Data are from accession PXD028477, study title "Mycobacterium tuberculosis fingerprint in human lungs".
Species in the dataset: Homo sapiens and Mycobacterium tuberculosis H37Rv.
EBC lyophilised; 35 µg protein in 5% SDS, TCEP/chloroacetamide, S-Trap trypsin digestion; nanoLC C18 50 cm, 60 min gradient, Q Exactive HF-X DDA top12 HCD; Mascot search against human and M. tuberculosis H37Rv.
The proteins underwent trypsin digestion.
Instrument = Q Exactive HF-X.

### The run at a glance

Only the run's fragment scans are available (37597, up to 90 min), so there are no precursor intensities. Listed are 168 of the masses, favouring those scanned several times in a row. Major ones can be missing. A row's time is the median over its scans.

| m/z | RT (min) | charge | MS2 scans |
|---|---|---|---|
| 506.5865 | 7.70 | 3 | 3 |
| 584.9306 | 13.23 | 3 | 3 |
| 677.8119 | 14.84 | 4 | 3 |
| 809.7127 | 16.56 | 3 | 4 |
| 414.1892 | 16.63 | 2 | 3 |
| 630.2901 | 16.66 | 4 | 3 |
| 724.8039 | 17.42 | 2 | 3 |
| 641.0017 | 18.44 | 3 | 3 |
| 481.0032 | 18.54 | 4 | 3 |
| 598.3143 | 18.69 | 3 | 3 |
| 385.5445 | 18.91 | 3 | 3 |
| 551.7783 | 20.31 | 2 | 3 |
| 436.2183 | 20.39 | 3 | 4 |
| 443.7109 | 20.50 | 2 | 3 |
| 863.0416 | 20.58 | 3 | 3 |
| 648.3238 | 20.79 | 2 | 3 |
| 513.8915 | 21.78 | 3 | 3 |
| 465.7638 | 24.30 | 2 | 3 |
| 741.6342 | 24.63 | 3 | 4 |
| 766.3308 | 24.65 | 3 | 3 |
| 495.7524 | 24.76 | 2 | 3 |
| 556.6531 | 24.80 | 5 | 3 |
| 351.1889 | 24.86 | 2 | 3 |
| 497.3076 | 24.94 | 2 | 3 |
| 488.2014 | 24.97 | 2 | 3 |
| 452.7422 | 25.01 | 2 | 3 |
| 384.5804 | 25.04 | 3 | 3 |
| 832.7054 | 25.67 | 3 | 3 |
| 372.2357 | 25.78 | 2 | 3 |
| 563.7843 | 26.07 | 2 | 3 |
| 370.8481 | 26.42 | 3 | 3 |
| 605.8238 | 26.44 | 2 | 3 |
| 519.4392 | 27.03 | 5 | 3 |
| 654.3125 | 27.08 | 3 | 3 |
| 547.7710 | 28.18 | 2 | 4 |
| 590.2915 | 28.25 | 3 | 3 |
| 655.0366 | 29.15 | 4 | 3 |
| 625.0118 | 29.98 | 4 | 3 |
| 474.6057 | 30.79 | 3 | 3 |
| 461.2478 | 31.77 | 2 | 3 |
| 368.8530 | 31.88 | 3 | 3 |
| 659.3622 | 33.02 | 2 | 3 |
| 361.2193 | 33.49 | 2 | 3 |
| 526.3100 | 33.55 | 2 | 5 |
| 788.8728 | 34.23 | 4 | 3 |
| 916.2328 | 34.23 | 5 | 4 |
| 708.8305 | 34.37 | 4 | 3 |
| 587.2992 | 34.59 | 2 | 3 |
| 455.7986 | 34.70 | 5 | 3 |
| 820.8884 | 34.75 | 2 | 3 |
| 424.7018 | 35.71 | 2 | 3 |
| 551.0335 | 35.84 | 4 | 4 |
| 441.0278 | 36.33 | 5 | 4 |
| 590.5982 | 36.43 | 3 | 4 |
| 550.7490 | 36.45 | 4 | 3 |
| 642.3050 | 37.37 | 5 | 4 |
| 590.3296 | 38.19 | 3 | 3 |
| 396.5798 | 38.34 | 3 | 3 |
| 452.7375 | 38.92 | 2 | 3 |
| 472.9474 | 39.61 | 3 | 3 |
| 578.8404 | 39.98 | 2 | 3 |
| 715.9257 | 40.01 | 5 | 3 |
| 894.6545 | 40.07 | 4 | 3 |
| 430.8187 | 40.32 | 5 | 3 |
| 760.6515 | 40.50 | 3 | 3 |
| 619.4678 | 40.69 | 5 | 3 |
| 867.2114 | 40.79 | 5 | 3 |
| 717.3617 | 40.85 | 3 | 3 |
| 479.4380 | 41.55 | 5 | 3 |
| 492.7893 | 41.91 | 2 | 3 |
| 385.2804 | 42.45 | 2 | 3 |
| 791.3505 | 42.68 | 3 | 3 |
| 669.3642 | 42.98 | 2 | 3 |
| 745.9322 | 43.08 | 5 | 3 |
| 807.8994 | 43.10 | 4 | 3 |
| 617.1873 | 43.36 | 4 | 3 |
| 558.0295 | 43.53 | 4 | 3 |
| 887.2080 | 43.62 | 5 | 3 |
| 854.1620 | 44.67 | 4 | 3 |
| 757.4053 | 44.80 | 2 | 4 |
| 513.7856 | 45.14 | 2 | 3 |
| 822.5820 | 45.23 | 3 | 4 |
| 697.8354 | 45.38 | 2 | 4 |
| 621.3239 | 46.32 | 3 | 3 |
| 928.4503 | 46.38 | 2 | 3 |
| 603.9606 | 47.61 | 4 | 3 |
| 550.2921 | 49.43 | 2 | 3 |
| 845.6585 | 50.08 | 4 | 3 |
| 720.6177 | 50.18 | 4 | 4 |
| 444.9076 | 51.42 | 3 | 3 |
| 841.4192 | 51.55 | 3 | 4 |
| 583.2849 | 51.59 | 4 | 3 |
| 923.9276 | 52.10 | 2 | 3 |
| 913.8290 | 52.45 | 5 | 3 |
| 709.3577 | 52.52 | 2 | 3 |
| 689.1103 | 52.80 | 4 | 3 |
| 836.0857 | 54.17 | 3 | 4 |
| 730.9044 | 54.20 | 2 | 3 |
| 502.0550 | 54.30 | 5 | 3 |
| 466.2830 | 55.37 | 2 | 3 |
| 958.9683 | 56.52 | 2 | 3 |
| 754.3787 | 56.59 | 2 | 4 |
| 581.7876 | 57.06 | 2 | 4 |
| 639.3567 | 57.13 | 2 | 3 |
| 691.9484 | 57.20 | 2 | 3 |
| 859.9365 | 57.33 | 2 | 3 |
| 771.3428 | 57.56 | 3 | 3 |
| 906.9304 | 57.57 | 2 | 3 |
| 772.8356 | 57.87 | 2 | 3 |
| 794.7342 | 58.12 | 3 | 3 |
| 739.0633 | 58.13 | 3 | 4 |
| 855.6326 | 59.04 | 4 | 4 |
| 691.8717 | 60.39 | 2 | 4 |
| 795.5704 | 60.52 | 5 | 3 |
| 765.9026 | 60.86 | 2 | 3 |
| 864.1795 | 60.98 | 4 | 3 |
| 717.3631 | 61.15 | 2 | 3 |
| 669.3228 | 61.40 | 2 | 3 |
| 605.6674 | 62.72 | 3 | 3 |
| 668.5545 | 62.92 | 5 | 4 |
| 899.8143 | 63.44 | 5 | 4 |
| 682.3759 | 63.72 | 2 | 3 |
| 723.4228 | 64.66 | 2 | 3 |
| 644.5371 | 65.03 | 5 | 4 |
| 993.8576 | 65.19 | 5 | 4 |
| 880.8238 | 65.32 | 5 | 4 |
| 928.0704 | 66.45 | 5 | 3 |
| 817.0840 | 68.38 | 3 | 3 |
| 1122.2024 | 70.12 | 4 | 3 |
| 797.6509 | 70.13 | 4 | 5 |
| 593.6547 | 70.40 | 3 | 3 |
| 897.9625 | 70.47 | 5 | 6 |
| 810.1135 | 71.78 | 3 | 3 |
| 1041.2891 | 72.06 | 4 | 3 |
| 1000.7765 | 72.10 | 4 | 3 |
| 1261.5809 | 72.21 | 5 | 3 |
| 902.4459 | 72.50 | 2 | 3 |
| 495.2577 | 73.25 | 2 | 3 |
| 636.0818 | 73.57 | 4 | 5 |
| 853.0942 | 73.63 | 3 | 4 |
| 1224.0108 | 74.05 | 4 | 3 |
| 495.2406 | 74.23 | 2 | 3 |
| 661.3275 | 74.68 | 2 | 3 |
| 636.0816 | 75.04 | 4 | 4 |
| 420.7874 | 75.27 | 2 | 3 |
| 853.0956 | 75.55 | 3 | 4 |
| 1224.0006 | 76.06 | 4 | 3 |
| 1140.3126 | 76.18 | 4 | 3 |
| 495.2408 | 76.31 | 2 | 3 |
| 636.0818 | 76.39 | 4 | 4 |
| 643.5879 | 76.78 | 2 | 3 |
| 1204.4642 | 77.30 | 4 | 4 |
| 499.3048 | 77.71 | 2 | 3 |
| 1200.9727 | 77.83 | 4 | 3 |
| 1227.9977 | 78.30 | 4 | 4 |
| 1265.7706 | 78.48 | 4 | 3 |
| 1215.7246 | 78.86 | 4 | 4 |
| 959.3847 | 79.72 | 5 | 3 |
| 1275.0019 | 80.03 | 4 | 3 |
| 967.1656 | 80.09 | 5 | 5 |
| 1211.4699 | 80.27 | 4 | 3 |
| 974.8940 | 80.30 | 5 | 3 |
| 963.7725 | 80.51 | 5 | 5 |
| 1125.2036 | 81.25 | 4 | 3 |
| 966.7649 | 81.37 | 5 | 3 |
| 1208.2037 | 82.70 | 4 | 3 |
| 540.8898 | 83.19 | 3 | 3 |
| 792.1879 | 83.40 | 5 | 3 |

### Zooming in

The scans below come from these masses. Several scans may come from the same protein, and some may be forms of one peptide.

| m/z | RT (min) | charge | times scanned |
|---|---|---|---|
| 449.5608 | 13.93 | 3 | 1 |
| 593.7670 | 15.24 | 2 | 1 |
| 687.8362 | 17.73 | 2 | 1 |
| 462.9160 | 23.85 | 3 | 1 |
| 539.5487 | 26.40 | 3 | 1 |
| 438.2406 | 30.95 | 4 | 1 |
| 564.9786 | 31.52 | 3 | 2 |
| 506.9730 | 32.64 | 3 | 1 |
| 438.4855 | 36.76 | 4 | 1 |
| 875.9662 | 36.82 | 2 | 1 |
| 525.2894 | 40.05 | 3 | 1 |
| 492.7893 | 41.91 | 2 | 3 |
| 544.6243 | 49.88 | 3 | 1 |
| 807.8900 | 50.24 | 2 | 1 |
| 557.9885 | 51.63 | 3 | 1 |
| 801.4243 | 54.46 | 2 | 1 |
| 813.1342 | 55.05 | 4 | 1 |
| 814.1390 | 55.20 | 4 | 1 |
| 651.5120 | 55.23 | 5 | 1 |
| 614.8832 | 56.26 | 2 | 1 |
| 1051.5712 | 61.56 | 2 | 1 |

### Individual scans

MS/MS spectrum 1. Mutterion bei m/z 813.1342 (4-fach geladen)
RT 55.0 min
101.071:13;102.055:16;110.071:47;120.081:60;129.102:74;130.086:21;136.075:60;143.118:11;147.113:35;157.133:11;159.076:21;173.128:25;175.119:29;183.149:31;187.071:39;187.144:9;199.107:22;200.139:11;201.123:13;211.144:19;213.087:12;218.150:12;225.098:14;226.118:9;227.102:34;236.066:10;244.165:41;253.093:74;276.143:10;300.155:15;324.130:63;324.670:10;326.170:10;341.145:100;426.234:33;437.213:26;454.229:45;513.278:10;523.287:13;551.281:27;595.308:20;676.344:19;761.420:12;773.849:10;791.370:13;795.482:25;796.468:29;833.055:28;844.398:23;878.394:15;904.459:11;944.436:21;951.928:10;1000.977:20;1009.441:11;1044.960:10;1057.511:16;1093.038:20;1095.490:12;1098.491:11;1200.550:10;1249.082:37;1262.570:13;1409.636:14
Explained peaks:
- 147.11: y1 +K
- 218.15: y2 +A
- 1098.49: y8
- 878.39: y14(2+)
- 951.93: y15(2+) +F
- 1009.44: y16(2+) +D
- 1044.96: y17(2+) +A
- 1095.49: y18(2+) +T
- 1200.55: y20(2+) +PL
- 1249.08: y21(2+) +P
- 833.06: y21(3+)
- 187.07: b2 +DA
- 300.16: b3 +I
- 129.10: y1-H2O
- 130.09: y1-NH3
- 200.14: y2-H2O
- 201.12: y2-NH3
- 159.08: a2
- 341.15: internal PEN
- 454.23: internal IPEN
- 551.28: internal PENLP
- 595.31: internal PPLTAD
- 101.07: Q immonium
- 102.06: E immonium
- 120.08: F immonium
- 136.08: Y immonium
Likeliest peptide: DAIPENLPPLTADFAEDKDVC(cam)K(cm)NYQEAK (0.30) / something else (0.70)

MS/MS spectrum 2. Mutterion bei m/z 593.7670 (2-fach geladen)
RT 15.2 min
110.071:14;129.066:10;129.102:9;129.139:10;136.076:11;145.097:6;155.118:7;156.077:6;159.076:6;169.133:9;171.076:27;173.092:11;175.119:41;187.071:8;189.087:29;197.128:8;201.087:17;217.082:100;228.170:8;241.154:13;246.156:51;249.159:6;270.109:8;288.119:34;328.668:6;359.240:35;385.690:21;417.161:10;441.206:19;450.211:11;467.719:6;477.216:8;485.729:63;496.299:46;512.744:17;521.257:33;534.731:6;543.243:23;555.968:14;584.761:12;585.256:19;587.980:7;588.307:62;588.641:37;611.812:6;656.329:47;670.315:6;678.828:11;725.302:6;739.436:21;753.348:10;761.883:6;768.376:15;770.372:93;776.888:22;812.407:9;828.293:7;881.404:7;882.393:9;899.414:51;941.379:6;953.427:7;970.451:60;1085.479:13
Explained peaks:
- 175.12: y1 +R
- 246.16: y2 +A
- 359.24: y3 +L
- 496.30: y4 +H
- 656.33: y5 +C(cam)
- 328.67: y5(2+)
- 770.37: y6 +N
- 385.69: y6(2+)
- 899.41: y7 +E
- 450.21: y7(2+)
- 970.45: y8 +A
- 485.73: y8(2+)
- 1085.48: y9 +D
- 543.24: y9(2+)
- 217.08: b2 +TD
- 288.12: b3 +A
- 417.16: b4 +E
- 828.29: b7 +NC(cam)H
- 941.38: b8 +L
- 753.35: y6-NH3
- 881.40: y7-H2O
- 882.39: y7-NH3
- 441.21: y7-H2O(2+)
- 953.43: y8-NH3
- 477.22: y8-NH3(2+)
- 534.73: y9-NH3(2+)
- 270.11: b3-H2O
- 189.09: a2
- 584.76: parent-H2O(2+)
- 585.26: parent-NH3(2+)
- 159.08: internal DA-CO
- 173.09: internal AE-CO
- 187.07: internal DA
- 201.09: internal AE
- 110.07: H immonium
Likeliest peptide: TDAENC(cam)HLAR (0.99)

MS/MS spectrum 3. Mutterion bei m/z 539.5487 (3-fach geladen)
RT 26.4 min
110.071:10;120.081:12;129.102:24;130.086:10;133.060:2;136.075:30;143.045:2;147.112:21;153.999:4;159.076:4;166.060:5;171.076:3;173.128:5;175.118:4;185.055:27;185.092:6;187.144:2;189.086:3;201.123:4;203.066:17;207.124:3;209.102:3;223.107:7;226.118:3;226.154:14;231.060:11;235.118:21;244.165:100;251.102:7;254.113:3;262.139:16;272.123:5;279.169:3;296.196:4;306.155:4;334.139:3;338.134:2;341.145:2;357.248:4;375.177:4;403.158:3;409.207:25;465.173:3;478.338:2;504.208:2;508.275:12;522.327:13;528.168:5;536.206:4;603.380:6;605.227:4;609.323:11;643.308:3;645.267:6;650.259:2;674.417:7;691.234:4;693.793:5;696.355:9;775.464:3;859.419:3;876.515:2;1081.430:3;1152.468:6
Explained peaks:
- 147.11: y1 +K
- 262.14: y2 +D
- 409.21: y3 +F
- 508.28: y4 +V
- 609.32: y5 +T
- 696.36: y6 +S
- 859.42: y7 +Y
- 1081.43: y8 +C(cys)
- 1152.47: y9 +A
- 645.27: y10(2+) +H
- 693.79: y11(2+) +P
- 231.06: b2 +DD
- 465.17: b4 +PH
- 536.21: b5 +A
- 129.10: y1-H2O
- 130.09: y1-NH3
- 203.07: a2
- 306.16: internal PHA
- 528.17: internal PHAC(cys)
- 691.23: internal PHAC(cys)Y
- 110.07: H immonium
- 120.08: F immonium
- 136.08: Y immonium
Likeliest peptide: DDPHAC(cys)YSTVFDK (0.90)

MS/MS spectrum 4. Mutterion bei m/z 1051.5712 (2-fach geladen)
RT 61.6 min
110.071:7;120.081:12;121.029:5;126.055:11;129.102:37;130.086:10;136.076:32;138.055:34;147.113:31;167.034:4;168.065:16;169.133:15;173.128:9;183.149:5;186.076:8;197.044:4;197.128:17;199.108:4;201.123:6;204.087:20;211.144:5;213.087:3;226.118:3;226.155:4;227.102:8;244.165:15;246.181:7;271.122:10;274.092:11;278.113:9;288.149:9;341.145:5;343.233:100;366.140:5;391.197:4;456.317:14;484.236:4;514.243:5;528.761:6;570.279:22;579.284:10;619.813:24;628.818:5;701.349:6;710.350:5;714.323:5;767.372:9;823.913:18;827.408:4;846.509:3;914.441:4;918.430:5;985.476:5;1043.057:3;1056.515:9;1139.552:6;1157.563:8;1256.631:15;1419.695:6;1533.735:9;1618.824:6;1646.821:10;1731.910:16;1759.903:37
Explained peaks:
- 147.11: y1 +K
- 246.18: y2 +V
- 343.23: y3 +P
- 456.32: y4 +L
- 846.51: y7 +YNL
- 288.15: b2 +MR
- 514.24: b4 +PE
- 714.32: b6 +AE
- 827.41: b7 +L
- 914.44: b8 +S
- 985.48: b9 +A
- 1056.52: b10 +A
- 528.76: b10(2+)
- 1157.56: b11 +T
- 579.28: b11(2+)
- 1256.63: b12 +V
- 628.82: b12(2+)
- 1419.70: b13 +Y
- 710.35: b13(2+)
- 1533.74: b14 +N
- 767.37: b14(2+)
- 1646.82: b15 +L
- 823.91: b15(2+)
- 1759.90: b16 +L
- 129.10: y1-H2O
- 130.09: y1-NH3
- 271.12: b2-NH3
- 484.24: b9-H2O(2+)
- 1139.55: b11-H2O
- 570.28: b11-H2O(2+)
- 619.81: b12-H2O(2+)
- 701.35: b13-H2O(2+)
- 1618.82: a15
- 1731.91: a16
- 1043.06: parent-NH3(2+)
- 169.13: internal PV-CO
- 173.13: internal LS-CO
- 183.15: internal LP-CO
- 197.13: internal PV
- 199.11: internal PE-CO
- 201.12: internal LS
- 211.14: internal LP
- 227.10: internal PE
- 278.11: internal YN
- 391.20: internal YNL
- 136.08: Y immonium
Likeliest peptide: MRPEAELSAATVYNLLPVK (0.99)

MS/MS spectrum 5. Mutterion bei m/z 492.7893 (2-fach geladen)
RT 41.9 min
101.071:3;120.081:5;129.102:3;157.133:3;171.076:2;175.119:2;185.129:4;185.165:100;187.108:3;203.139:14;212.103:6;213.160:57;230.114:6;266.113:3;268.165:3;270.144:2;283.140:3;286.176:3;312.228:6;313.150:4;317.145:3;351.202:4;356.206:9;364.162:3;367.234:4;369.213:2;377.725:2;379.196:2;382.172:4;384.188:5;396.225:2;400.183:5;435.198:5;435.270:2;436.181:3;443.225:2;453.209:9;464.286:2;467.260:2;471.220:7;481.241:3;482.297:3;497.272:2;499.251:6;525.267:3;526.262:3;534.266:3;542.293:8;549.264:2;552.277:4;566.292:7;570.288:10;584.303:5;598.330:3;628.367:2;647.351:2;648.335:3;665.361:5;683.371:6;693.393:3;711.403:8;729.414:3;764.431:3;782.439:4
Explained peaks:
- 203.14: y2 +LA
- 213.16: b2 +LV
- 312.23: b3 +V
- 628.37: b6 +STQ
- 711.40: b7 +T(-h2o)
- 782.44: b8 +A
- 185.13: y2-H2O
- 467.26: y5-H2O
- 482.30: b5-H2O
- 693.39: b7-H2O
- 764.43: b8-H2O
- 185.17: a2
- 187.11: internal VS
- 212.10: internal QT(-h2o)
- 230.11: internal TQ
- 268.17: internal T(-h2o)AL
- 283.14: internal QT(-h2o)A
- 286.18: internal VVS
- 313.15: internal TQT(-h2o)
- 317.15: internal STQ
- 384.19: internal TQT(-h2o)A
- 396.23: internal QT(-h2o)AL
- 400.18: internal STQT(-h2o)
- 101.07: Q immonium
Likeliest peptide: LVVSTQT(-h2o)ALA (0.60) / LVVST(-h2o)QTALA (0.15) / LVVS(-h2o)TQTALA (0.10)
The doubt is over which residue is modified.

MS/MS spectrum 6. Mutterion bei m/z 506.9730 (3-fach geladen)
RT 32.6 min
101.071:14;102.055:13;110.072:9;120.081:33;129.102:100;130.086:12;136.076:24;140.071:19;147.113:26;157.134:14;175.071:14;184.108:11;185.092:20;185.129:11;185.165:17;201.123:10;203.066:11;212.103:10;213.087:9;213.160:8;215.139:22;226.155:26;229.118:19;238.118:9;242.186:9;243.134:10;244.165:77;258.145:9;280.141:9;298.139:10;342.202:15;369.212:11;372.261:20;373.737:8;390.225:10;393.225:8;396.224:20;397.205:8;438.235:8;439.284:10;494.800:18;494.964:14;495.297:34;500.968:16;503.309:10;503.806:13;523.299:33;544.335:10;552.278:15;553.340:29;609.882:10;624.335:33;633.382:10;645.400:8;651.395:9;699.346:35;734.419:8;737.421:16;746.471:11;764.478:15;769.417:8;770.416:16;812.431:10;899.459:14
Explained peaks:
- 258.15: b2 +EK
- 651.40: b6
- 764.48: b7 +L
- 439.28: b8(2+) +L
- 503.81: b9(2+) +E
- 369.21: b3-NH3
- 633.38: b6-H2O
- 746.47: b7-H2O
- 373.74: b7-H2O(2+)
- 494.80: b9-H2O(2+)
- 495.30: b9-NH3(2+)
- 102.06: a1
- 500.97: parent-H2O(3+)
Likeliest peptide: EKKAPPLLEGAPLR (0.25) / IDLSVAMKSLLTVK isolated at M+1 (0.10) / something else (0.65)
Another sequence also explains some of the peaks.

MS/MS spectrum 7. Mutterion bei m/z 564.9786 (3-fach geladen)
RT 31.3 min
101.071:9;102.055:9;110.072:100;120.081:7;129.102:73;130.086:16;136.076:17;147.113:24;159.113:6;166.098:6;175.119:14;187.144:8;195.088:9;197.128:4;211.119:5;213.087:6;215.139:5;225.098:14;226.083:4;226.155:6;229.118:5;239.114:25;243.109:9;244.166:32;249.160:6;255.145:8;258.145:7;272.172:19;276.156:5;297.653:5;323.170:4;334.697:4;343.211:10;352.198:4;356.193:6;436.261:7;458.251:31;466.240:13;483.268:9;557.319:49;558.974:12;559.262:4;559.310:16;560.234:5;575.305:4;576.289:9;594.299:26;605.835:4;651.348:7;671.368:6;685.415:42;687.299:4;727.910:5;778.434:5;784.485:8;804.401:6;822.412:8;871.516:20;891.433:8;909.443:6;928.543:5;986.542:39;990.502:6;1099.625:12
Explained peaks:
- 175.12: y1 +R
- 272.17: y2 +P
- 458.25: y3 +W
- 557.32: y4 +V
- 685.42: y5 +K
- 343.21: y5(2+)
- 784.49: y6 +V
- 871.52: y7 +S
- 436.26: y7(2+)
- 986.54: y8 +D
- 1099.63: y9 +I
- 671.37: y11(2+) +NQ
- 727.91: y12(2+) +L
- 778.43: y13(2+) +T
- 239.11: b2 +HT
- 352.20: b3 +L
- 466.24: b4 +N
- 594.30: b5 +Q
- 297.65: b5(2+)
- 822.41: b7 +ID
- 909.44: b8 +S
- 255.15: y2-NH3
- 334.70: y5-NH3(2+)
- 605.84: y10-NH3(2+)
- 576.29: b5-H2O
- 804.40: b7-H2O
- 891.43: b8-H2O
- 990.50: b9-H2O
- 211.12: a2
- 558.97: parent-H2O(3+)
- 187.14: internal TL-CO
- 197.13: internal TL-H2O
- 215.14: internal TL
- 229.12: internal ID
- 243.11: internal NQ
- 356.19: internal LNQ
- 101.07: Q immonium
- 110.07: H immonium
- 559.31: parent-H2O(3+) 13C
Likeliest peptide: HTLNQIDSVKVWPR (0.99)

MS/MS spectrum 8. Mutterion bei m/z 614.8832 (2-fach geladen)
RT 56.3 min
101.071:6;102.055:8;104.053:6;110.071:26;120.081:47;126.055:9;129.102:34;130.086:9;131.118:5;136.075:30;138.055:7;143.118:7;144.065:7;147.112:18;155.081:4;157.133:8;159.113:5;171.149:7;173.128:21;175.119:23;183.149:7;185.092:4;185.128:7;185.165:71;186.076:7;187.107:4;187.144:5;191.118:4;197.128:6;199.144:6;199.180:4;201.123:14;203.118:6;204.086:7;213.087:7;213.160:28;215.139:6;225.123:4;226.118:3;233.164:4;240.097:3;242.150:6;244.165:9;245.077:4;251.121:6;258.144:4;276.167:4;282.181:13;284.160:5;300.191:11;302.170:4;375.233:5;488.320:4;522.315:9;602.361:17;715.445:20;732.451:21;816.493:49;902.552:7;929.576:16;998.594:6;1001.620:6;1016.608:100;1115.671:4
Explained peaks:
- 175.12: y1 +R
- 276.17: y2 +T
- 375.23: y3 +V
- 488.32: y4 +L
- 602.36: y5 +N
- 715.45: y6 +L
- 816.49: y7 +T
- 929.58: y8 +L
- 1016.61: y9 +S
- 1115.67: y10 +V
- 213.16: b2 +LV
- 300.19: b3 +S
- 998.59: y9-H2O
- 282.18: b3-H2O
- 185.17: a2
- 159.11: internal VS-CO
- 173.13: internal SL-CO
- 187.11: internal VS
- 187.14: internal LT-CO
- 197.13: internal LT-H2O
- 201.12: internal SL
- 215.14: internal LT
- 284.16: internal SLT-H2O
- 302.17: internal SLT
Likeliest peptide: LVSLTLNLVTR (0.99)

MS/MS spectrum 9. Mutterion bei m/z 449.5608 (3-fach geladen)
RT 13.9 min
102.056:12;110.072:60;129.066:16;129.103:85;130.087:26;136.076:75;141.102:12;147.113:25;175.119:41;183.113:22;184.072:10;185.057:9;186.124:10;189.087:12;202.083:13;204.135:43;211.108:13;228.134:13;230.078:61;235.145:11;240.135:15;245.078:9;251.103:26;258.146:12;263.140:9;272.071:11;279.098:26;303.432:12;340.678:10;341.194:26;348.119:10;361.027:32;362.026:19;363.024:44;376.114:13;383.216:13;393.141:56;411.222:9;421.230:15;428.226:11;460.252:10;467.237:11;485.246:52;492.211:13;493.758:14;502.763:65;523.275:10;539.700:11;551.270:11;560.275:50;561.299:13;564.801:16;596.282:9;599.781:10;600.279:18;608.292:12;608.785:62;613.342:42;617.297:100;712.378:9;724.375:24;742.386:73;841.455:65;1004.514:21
Explained peaks:
- 147.11: y1 +K
- 204.14: y2 +G
- 341.19: y3 +H
- 428.23: y4 +S
- 485.25: y5 +G
- 613.34: y6 +K
- 742.39: y7 +E
- 841.46: y8 +V
- 421.23: y8(2+)
- 1004.51: y9 +Y
- 502.76: y9(2+)
- 560.28: y10(2+) +D
- 617.30: y11(2+) +N
- 228.13: b2 +IN
- 129.10: y1-H2O
- 130.09: y1-NH3
- 186.12: y2-H2O
- 467.24: y5-H2O
- 724.38: y7-H2O
- 493.76: y9-H2O(2+)
- 551.27: y10-H2O(2+)
- 608.29: y11-H2O(2+)
- 608.79: y11-NH3(2+)
- 211.11: b2-NH3
- 202.08: internal ND-CO
- 230.08: internal ND
- 235.15: internal YV-CO
- 240.14: internal EK-H2O
- 251.10: internal DY-CO
- 258.15: internal EK
- 263.14: internal YV
- 279.10: internal DY
- 393.14: internal NDY
- 492.21: internal NDYV
- 102.06: E immonium
- 110.07: H immonium
- 136.08: Y immonium
Likeliest peptide: INDYVEKGSHGK (0.99)

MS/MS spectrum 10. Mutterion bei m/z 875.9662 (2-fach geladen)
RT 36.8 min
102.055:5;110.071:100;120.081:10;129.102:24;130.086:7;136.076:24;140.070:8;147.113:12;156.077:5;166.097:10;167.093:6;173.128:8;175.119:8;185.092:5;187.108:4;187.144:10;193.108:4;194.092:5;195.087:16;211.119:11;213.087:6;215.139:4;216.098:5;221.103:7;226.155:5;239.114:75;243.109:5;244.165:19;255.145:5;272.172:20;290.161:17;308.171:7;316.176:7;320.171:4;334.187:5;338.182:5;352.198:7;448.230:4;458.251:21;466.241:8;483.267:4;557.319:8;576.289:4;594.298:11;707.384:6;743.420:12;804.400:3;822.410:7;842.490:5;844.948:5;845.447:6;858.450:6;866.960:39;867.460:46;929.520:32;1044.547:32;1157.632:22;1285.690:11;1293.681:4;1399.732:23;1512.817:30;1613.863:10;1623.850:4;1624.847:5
Compared with scan 7, the neutral mass is about 58.00 Da heavier. The peaks in common include scan 7's b3, b4, b5, b7, y1, y2, y3 and y4. Moved by the same mass: that scan's y5 to 743.42, y6 to 842.49, y7 to 929.52, y8 to 1044.55, y9 to 1157.63.
Explained peaks:
- 175.12: y1 +R
- 272.17: y2 +P
- 458.25: y3 +W
- 557.32: y4 +V
- 743.42: y5 +K(cm)
- 842.49: y6 +V
- 929.52: y7 +S
- 1044.55: y8 +D
- 1157.63: y9 +I
- 1285.69: y10 +Q
- 1399.73: y11 +N
- 1512.82: y12 +L
- 1613.86: y13 +T
- 239.11: b2 +HT
- 352.20: b3 +L
- 466.24: b4 +N
- 594.30: b5 +Q
- 707.38: b6 +I
- 822.41: b7 +D
- 1293.68: b11
- 255.15: y2-NH3
- 221.10: b2-H2O
- 334.19: b3-H2O
- 448.23: b4-H2O
- 576.29: b5-H2O
- 804.40: b7-H2O
- 211.12: a2
- 866.96: parent-H2O(2+)
- 867.46: parent-NH3(2+)
- 187.11: internal SV
- 187.14: internal TL-CO
- 215.14: internal TL
- 243.11: internal NQ
- 110.07: H immonium
Likeliest peptide: HTLNQIDSVK(cm)VWPR (0.75) / something else (0.25)

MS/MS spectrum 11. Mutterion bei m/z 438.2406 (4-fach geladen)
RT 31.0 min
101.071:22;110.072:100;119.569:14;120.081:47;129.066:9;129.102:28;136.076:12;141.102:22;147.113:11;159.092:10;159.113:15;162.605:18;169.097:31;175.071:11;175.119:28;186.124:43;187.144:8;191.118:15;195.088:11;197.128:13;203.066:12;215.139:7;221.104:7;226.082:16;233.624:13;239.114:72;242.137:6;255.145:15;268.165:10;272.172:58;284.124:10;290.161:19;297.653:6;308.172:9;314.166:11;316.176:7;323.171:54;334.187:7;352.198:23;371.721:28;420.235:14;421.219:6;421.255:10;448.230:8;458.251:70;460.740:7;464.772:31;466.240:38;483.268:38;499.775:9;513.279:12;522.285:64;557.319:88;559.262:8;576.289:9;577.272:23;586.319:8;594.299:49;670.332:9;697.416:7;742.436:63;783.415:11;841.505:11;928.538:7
Relative to scan 7, the neutral mass is about 57.02 Da heavier. Recurring here: that scan's b3, b4, b5, b5(2+), y1, y2, y3 and y4. Moved by the same mass, divided by the ion's charge: that scan's y5 to 742.44, y5(2+) to 371.72, y6 to 841.51, y7 to 928.54, y7(2+) to 464.77.
Explained peaks:
- 175.12: y1 +R
- 272.17: y2 +P
- 458.25: y3 +W
- 557.32: y4 +V
- 742.44: y5 +K(cam)
- 371.72: y5(2+)
- 841.51: y6 +V
- 421.26: y6(2+)
- 928.54: y7 +S
- 464.77: y7(2+)
- 522.29: y8(2+) +D
- 239.11: b2 +HT
- 352.20: b3 +L
- 466.24: b4 +N
- 233.62: b4(2+)
- 594.30: b5 +Q
- 297.65: b5(2+)
- 255.15: y2-NH3
- 513.28: y8-H2O(2+)
- 221.10: b2-H2O
- 334.19: b3-H2O
- 448.23: b4-H2O
- 576.29: b5-H2O
- 577.27: b5-NH3
- 175.07: internal DS-CO
- 187.14: internal TL-CO
- 197.13: internal TL-H2O
- 203.07: internal DS
- 215.14: internal TL
- 101.07: Q immonium
- 110.07: H immonium
- 159.09: W immonium
Likeliest peptide: HTLNQIDSVK(cam)VWPR (0.90)

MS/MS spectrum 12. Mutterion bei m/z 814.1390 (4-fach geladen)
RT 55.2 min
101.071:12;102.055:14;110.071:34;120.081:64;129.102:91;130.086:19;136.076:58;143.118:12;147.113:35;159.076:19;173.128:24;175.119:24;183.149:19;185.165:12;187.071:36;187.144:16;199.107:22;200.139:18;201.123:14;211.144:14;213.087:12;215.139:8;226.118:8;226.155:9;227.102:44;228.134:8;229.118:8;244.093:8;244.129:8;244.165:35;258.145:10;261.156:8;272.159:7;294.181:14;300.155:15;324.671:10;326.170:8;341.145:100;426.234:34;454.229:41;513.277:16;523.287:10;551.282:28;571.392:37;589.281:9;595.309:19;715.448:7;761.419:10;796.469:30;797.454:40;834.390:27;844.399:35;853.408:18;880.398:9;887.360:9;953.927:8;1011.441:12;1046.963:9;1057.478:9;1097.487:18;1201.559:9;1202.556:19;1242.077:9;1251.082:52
Explained peaks:
- 147.11: y1 +K
- 1201.56: y9
- 880.40: y14(2+)
- 953.93: y15(2+) +F
- 1011.44: y16(2+) +D
- 1046.96: y17(2+) +A
- 1097.49: y18(2+) +T
- 1202.56: y20(2+) +PL
- 1251.08: y21(2+) +P
- 834.39: y21(3+)
- 187.07: b2 +DA
- 300.16: b3 +I
- 129.10: y1-H2O
- 130.09: y1-NH3
- 200.14: y2-H2O
- 201.12: y2-NH3
- 1242.08: y21-H2O(2+)
- 159.08: a2
- 272.16: a3
- 101.07: Q immonium
- 102.06: E immonium
- 120.08: F immonium
- 136.08: Y immonium
Likeliest peptide: DAIPENLPPLTADFAEDKDVC(cys)KNYQEAK (0.35) / something else (0.65)

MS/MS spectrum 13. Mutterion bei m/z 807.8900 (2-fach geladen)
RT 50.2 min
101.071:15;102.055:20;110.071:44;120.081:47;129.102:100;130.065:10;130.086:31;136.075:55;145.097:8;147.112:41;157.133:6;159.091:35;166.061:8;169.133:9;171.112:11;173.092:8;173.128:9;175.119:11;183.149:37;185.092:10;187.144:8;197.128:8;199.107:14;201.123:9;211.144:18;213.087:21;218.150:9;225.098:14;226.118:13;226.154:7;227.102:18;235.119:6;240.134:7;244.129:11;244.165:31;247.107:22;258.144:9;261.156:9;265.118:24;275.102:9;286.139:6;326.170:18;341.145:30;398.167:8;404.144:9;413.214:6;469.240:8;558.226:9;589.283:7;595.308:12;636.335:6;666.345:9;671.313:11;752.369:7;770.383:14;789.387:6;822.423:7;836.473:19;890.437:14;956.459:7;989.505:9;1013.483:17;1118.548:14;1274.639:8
Explained peaks:
- 147.11: y1 +K
- 218.15: y2 +A
- 595.31: y5 +FET
- 789.39: y7 +GH
- 890.44: y8 +T
- 989.51: y9 +V
- 1118.55: y10 +E
- 1274.64: y12 +GV
- 213.09: b2 +PD
- 341.15: b3 +Q
- 398.17: b4 +G
- 129.10: y1-H2O
- 130.09: y1-NH3
- 201.12: y2-NH3
- 185.09: a2
- 240.13: internal VTG-H2O
- 258.14: internal VTG
- 286.14: internal GVE
- 101.07: Q immonium
- 102.06: E immonium
- 110.07: H immonium
- 120.08: F immonium
Likeliest peptide: PDQGVEVTGHFETAK (0.99)

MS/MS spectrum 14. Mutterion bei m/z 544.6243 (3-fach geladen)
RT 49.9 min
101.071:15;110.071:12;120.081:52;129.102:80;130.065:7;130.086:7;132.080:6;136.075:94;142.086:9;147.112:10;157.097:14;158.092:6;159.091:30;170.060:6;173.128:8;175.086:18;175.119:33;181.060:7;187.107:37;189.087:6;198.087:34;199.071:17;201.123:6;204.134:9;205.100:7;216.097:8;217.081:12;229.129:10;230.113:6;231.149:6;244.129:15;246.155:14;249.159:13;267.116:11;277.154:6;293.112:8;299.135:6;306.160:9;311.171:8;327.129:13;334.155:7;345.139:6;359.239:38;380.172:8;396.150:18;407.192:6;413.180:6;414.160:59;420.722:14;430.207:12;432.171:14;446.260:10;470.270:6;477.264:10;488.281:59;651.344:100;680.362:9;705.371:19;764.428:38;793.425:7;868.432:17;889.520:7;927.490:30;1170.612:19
Explained peaks:
- 175.12: y1 +R
- 246.16: y2 +A
- 359.24: y3 +I
- 488.28: y4 +E
- 651.34: y5 +Y
- 764.43: y6 +L
- 927.49: y7 +Y
- 1170.61: y9 +GK(cm)
- 705.37: b5
- 868.43: b6 +Y
- 158.09: y1-NH3
- 229.13: y2-NH3
- 470.27: y4-H2O
- 244.13: internal GK(cm)
- 249.16: internal YL-CO
- 277.15: internal YL
- 293.11: internal YE
- 306.16: internal FW-CO
- 334.16: internal FW
- 407.19: internal GK(cm)Y
- 430.21: internal WGK(cm)
- 120.08: F immonium
- 136.08: Y immonium
- 159.09: W immonium
Likeliest peptide: KFWGK(cm)YLYEIAR (0.70) / something else (0.30)

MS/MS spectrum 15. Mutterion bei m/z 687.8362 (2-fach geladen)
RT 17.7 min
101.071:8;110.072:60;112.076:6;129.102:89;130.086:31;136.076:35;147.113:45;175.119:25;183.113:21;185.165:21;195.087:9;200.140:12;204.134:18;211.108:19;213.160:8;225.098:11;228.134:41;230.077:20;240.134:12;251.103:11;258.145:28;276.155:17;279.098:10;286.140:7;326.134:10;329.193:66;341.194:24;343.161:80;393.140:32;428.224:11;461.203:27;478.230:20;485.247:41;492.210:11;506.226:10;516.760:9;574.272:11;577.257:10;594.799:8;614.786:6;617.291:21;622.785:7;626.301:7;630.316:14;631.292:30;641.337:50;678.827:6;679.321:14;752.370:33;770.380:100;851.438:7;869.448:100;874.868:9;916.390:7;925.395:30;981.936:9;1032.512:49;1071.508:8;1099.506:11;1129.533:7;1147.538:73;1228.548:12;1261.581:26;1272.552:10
Relative to scan 9, the neutral mass is about 28.00 Da heavier. Recurring here: that scan's b2, y1, y2, y3, y4 and y5. Shifted by that mass, divided by the ion's charge: that scan's y6 to 641.34, y7 to 770.38, y8 to 869.45, y9 to 1032.51, y9(2+) to 516.76.
Explained peaks:
- 147.11: y1 +K
- 204.13: y2 +G
- 341.19: y3 +H
- 428.22: y4 +S
- 485.25: y5 +G
- 641.34: y6 +K(fo)
- 770.38: y7 +E
- 869.45: y8 +V
- 1032.51: y9 +Y
- 516.76: y9(2+)
- 1147.54: y10 +D
- 574.27: y10(2+)
- 1261.58: y11 +N
- 631.29: y11(2+)
- 228.13: b2 +IN
- 343.16: b3 +D
- 506.23: b4 +Y
- 614.79: b11(2+)
- 129.10: y1-H2O
- 130.09: y1-NH3
- 752.37: y7-H2O
- 851.44: y8-H2O
- 1129.53: y10-H2O
- 622.79: y11-NH3(2+)
- 211.11: b2-NH3
- 326.13: b3-NH3
- 200.14: a2
- 478.23: a4
- 678.83: parent-H2O(2+)
- 679.32: parent-NH3(2+)
- 195.09: internal HG
- 225.10: internal SH
- 230.08: internal ND
- 251.10: internal DY-CO
- 258.15: internal EK(fo)-CO
- 279.10: internal DY
- 286.14: internal EK(fo)
- 393.14: internal NDY
- 492.21: internal NDYV
- 110.07: H immonium
- 136.08: Y immonium
Likeliest peptide: INDYVEK(fo)GSHGK (0.90)

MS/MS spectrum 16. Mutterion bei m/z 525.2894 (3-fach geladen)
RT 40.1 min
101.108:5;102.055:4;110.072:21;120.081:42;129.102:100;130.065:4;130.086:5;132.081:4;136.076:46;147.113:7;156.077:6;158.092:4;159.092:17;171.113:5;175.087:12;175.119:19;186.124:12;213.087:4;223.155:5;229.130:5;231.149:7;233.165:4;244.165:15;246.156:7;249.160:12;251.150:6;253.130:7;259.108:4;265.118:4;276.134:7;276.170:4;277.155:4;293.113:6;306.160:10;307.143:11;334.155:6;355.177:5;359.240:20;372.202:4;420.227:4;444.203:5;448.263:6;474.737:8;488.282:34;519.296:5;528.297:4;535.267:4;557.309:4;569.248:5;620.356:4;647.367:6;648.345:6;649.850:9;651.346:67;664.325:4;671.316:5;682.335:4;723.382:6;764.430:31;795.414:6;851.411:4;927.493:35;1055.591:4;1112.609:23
Explained peaks:
- 175.12: y1 +R
- 246.16: y2 +A
- 359.24: y3 +I
- 488.28: y4 +E
- 651.35: y5 +Y
- 764.43: y6 +L
- 927.49: y7 +Y
- 1055.59: y8 +K
- 528.30: y8(2+)
- 1112.61: y9 +G
- 649.85: y10(2+) +W
- 723.38: y11(2+) +F
- 276.17: b2 +KF
- 647.37: b5 +WGK
- 158.09: y1-NH3
- 229.13: y2-NH3
- 519.30: y8-H2O(2+)
- 101.11: a1
- 186.12: internal GK
- 249.16: internal YL-CO
- 265.12: internal YE-CO
- 277.16: internal YL
- 293.11: internal YE
- 306.16: internal FW-CO
- 334.16: internal FW
- 372.20: internal WGK
- 535.27: internal WGKY
- 102.06: E immonium
- 120.08: F immonium
- 136.08: Y immonium
- 159.09: W immonium
Likeliest peptide: KFWGKYLYEIAR (0.99)

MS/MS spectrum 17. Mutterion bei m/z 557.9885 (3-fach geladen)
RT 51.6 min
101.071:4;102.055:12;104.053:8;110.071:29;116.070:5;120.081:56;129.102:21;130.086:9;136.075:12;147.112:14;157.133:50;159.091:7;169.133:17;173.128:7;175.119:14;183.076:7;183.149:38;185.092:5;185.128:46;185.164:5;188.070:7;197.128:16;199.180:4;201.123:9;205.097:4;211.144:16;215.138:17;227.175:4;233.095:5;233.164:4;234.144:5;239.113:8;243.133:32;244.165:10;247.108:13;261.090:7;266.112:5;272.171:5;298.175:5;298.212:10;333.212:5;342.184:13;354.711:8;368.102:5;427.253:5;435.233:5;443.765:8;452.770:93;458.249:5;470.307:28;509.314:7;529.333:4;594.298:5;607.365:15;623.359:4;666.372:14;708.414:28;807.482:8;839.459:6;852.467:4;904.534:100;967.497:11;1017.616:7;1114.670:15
Explained peaks:
- 175.12: y1 +R
- 470.31: y4 +PVV
- 607.37: y5 +H
- 708.41: y6 +T
- 354.71: y6(2+)
- 807.48: y7 +V
- 904.53: y8 +P
- 452.77: y8(2+)
- 1017.62: y9 +L
- 509.31: y9(2+)
- 1114.67: y10 +P
- 623.36: y11(2+) +M
- 185.13: b2 +AL
- 298.21: b3 +L
- 427.25: b4 +E
- 443.77: y8-H2O(2+)
- 157.13: a2
- 169.13: internal PV-CO
- 173.13: internal VT-CO
- 183.15: internal PL-CO
- 197.13: internal PV
- 199.18: internal LL-CO
- 201.12: internal VT
- 211.14: internal PL
- 215.14: internal LE-CO
- 227.18: internal LL
- 233.10: internal EM-CO
- 239.11: internal TH
- 243.13: internal LE
- 261.09: internal EM
- 298.18: internal PVT
- 342.18: internal MPL
- 435.23: internal PVTH
- 102.06: E immonium
- 104.05: M immonium
- 110.07: H immonium
Likeliest peptide: ALLEMPLPVTHPVVR (0.99)

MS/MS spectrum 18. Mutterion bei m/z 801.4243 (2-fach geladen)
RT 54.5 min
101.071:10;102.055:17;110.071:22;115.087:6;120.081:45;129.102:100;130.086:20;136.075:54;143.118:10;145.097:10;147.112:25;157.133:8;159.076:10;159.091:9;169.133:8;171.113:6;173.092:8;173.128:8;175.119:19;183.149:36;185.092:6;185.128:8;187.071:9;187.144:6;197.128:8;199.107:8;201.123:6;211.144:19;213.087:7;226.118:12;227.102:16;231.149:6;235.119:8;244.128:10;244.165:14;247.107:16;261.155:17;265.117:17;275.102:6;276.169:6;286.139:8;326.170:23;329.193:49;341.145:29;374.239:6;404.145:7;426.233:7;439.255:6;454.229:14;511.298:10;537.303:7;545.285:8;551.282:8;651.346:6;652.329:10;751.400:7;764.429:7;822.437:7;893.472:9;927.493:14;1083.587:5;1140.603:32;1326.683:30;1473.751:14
Compared with scan 16, the neutral mass is about 27.99 Da heavier. The peaks in common include that scan's b2, y1, y5, y6 and y7. Shifted by that mass: that scan's y8 to 1083.59, y9 to 1140.60.
Explained peaks:
- 175.12: y1 +R
- 651.35: y5
- 764.43: y6 +L
- 927.49: y7 +Y
- 1083.59: y8 +K(fo)
- 1140.60: y9 +G
- 1326.68: y10 +W
- 1473.75: y11 +F
- 276.17: b2 +KF
- 102.06: E immonium
- 120.08: F immonium
- 136.08: Y immonium
- 159.09: W immonium
Likeliest peptide: KFWGK(fo)YLYEIAR (0.90)

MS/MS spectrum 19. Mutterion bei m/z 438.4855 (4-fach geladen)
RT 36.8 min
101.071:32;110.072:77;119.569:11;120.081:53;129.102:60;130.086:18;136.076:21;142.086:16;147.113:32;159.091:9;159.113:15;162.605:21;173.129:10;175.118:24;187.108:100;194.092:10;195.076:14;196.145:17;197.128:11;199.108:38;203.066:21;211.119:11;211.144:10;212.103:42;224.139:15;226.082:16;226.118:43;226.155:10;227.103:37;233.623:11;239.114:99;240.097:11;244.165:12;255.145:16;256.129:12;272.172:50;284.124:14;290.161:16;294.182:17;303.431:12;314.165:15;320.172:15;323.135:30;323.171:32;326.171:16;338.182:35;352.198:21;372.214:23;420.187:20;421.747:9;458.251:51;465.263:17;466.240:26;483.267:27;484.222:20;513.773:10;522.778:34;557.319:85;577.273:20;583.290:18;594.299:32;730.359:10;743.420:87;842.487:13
Relative to scan 11, this peptide measures about 0.98 Da heavier. The peaks in common include scan 11's b3, b4, b4(2+), b5, y1, y2, y3 and y4. Moved by the same mass, divided by the ion's charge: scan 11's y5 to 743.42, y5(2+) to 372.21, y6 to 842.49, y6(2+) to 421.75, y7(2+) to 465.26.
Explained peaks:
- 175.12: y1 +R
- 272.17: y2 +P
- 458.25: y3 +W
- 557.32: y4 +V
- 743.42: y5 +K(cm)
- 372.21: y5(2+)
- 842.49: y6 +V
- 421.75: y6(2+)
- 465.26: y7(2+) +S
- 522.78: y8(2+) +D
- 239.11: b2 +HT
- 352.20: b3 +L
- 466.24: b4 +N
- 233.62: b4(2+)
- 594.30: b5 +Q
- 255.15: y2-NH3
- 513.77: y8-H2O(2+)
- 577.27: b5-NH3
- 211.12: a2
- 159.11: internal SV-CO
- 187.11: internal SV
- 203.07: internal DS
- 101.07: Q immonium
- 110.07: H immonium
- 159.09: W immonium
Likeliest peptide: HTLNQIDSVK(cm)VWPR (0.75) / something else (0.25)

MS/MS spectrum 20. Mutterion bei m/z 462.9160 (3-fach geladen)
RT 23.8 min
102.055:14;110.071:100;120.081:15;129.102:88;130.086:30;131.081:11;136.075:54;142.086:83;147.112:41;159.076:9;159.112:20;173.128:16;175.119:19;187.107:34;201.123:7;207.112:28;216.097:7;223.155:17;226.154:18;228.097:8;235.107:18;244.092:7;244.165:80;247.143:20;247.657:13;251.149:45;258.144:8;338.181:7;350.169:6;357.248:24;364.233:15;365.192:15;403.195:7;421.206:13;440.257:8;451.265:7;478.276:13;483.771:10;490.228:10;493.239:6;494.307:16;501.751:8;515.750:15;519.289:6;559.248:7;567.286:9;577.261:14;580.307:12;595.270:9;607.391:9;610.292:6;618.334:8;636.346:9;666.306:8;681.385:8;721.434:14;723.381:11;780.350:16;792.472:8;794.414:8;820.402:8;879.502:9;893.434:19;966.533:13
Explained peaks:
- 147.11: y1 +K
- 244.17: y2 +P
- 357.25: y3 +L
- 494.31: y4 +H
- 247.66: y4(2+)
- 607.39: y5 +L
- 721.43: y6 +N
- 792.47: y7 +A
- 879.50: y8 +S
- 440.26: y8(2+)
- 966.53: y9 +S
- 483.77: y9(2+)
- 519.29: y10(2+) +A
- 350.17: b2 +K(cm)Y
- 421.21: b3 +A
- 595.27: b5 +SS
- 666.31: b6 +A
- 780.35: b7 +N
- 893.43: b8 +L
- 515.75: b9(2+) +H
- 129.10: y1-H2O
- 130.09: y1-NH3
- 226.15: y2-H2O
- 403.20: b3-H2O
- 490.23: b4-H2O
- 577.26: b5-H2O
- 159.11: a1
- 131.08: internal AS-CO
- 159.08: internal AS
- 207.11: internal YA-CO
- 223.16: internal LH-CO
- 235.11: internal YA
- 251.15: internal LH
- 364.23: internal LHL
- 365.19: internal NLH
- 478.28: internal NLHL
- 110.07: H immonium
- 136.08: Y immonium
Likeliest peptide: K(cm)YASSANLHLPK (0.75) / something else (0.25)

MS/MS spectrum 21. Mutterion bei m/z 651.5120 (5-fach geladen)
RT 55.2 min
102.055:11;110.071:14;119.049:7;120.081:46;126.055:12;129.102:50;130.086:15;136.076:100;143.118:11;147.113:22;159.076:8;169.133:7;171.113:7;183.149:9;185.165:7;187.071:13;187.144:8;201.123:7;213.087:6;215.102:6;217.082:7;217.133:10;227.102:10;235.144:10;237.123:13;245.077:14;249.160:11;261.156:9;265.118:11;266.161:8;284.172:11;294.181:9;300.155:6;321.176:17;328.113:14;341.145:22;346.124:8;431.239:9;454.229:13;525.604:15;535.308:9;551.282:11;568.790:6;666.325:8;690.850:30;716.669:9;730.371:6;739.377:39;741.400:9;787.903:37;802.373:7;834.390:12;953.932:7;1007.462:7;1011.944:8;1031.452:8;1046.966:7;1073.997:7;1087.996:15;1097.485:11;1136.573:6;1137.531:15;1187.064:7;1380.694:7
Explained peaks:
- 147.11: y1 +K
- 953.93: y15(2+)
- 1046.97: y17(2+) +AD
- 1097.49: y18(2+) +T
- 834.39: y21(3+) +PPL
- 187.07: b2 +DA
- 300.16: b3 +I
- 129.10: y1-H2O
- 130.09: y1-NH3
- 201.12: y2-NH3
- 159.08: a2
- 102.06: E immonium
- 120.08: F immonium
- 136.08: Y immonium
Likeliest peptide: DAIPENLPPLTADFAEDKDVC(cys)KNYQEAK (0.30) / something else (0.70)

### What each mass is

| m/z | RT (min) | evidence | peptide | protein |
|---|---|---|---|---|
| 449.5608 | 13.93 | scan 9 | INDYVEKGSHGK | - |
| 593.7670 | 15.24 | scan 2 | TDAENC(cam)HLAR | - |
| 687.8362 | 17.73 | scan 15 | INDYVEK(fo)GSHGK | - |
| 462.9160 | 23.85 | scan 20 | K(cm)YASSANLHLPK (uncertain) | - |
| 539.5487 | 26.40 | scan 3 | DDPHAC(cys)YSTVFDK | - |
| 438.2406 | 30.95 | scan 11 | HTLNQIDSVK(cam)VWPR | - |
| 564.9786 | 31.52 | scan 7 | HTLNQIDSVKVWPR | - |
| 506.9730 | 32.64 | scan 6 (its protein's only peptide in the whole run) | EKKAPPLLEGAPLR (only a guess) | TAF6, if the peptide is right (rests on one peptide) |
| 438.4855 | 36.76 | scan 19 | HTLNQIDSVK(cm)VWPR (uncertain) | - |
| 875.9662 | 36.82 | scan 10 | HTLNQIDSVK(cm)VWPR (uncertain) | - |
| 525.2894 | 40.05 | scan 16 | KFWGKYLYEIAR | - |
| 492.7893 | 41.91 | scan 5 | LVVSTQT(-h2o)ALA (site uncertain) | - |
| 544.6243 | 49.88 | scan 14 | KFWGK(cm)YLYEIAR (uncertain) | - |
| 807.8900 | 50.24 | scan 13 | PDQGVEVTGHFETAK | - |
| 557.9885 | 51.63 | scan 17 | ALLEMPLPVTHPVVR | - |
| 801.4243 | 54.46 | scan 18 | KFWGK(fo)YLYEIAR | - |
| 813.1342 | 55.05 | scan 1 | DAIPENLPPLTADFAEDKDVC(cam)K(cm)NYQEAK (only a guess) | - |
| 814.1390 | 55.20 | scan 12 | DAIPENLPPLTADFAEDKDVC(cys)KNYQEAK (only a guess) | - |
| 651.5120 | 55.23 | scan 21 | DAIPENLPPLTADFAEDKDVC(cys)KNYQEAK (only a guess) | - |
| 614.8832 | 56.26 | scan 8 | LVSLTLNLVTR | PIGR |
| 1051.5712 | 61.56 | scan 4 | MRPEAELSAATVYNLLPVK | - |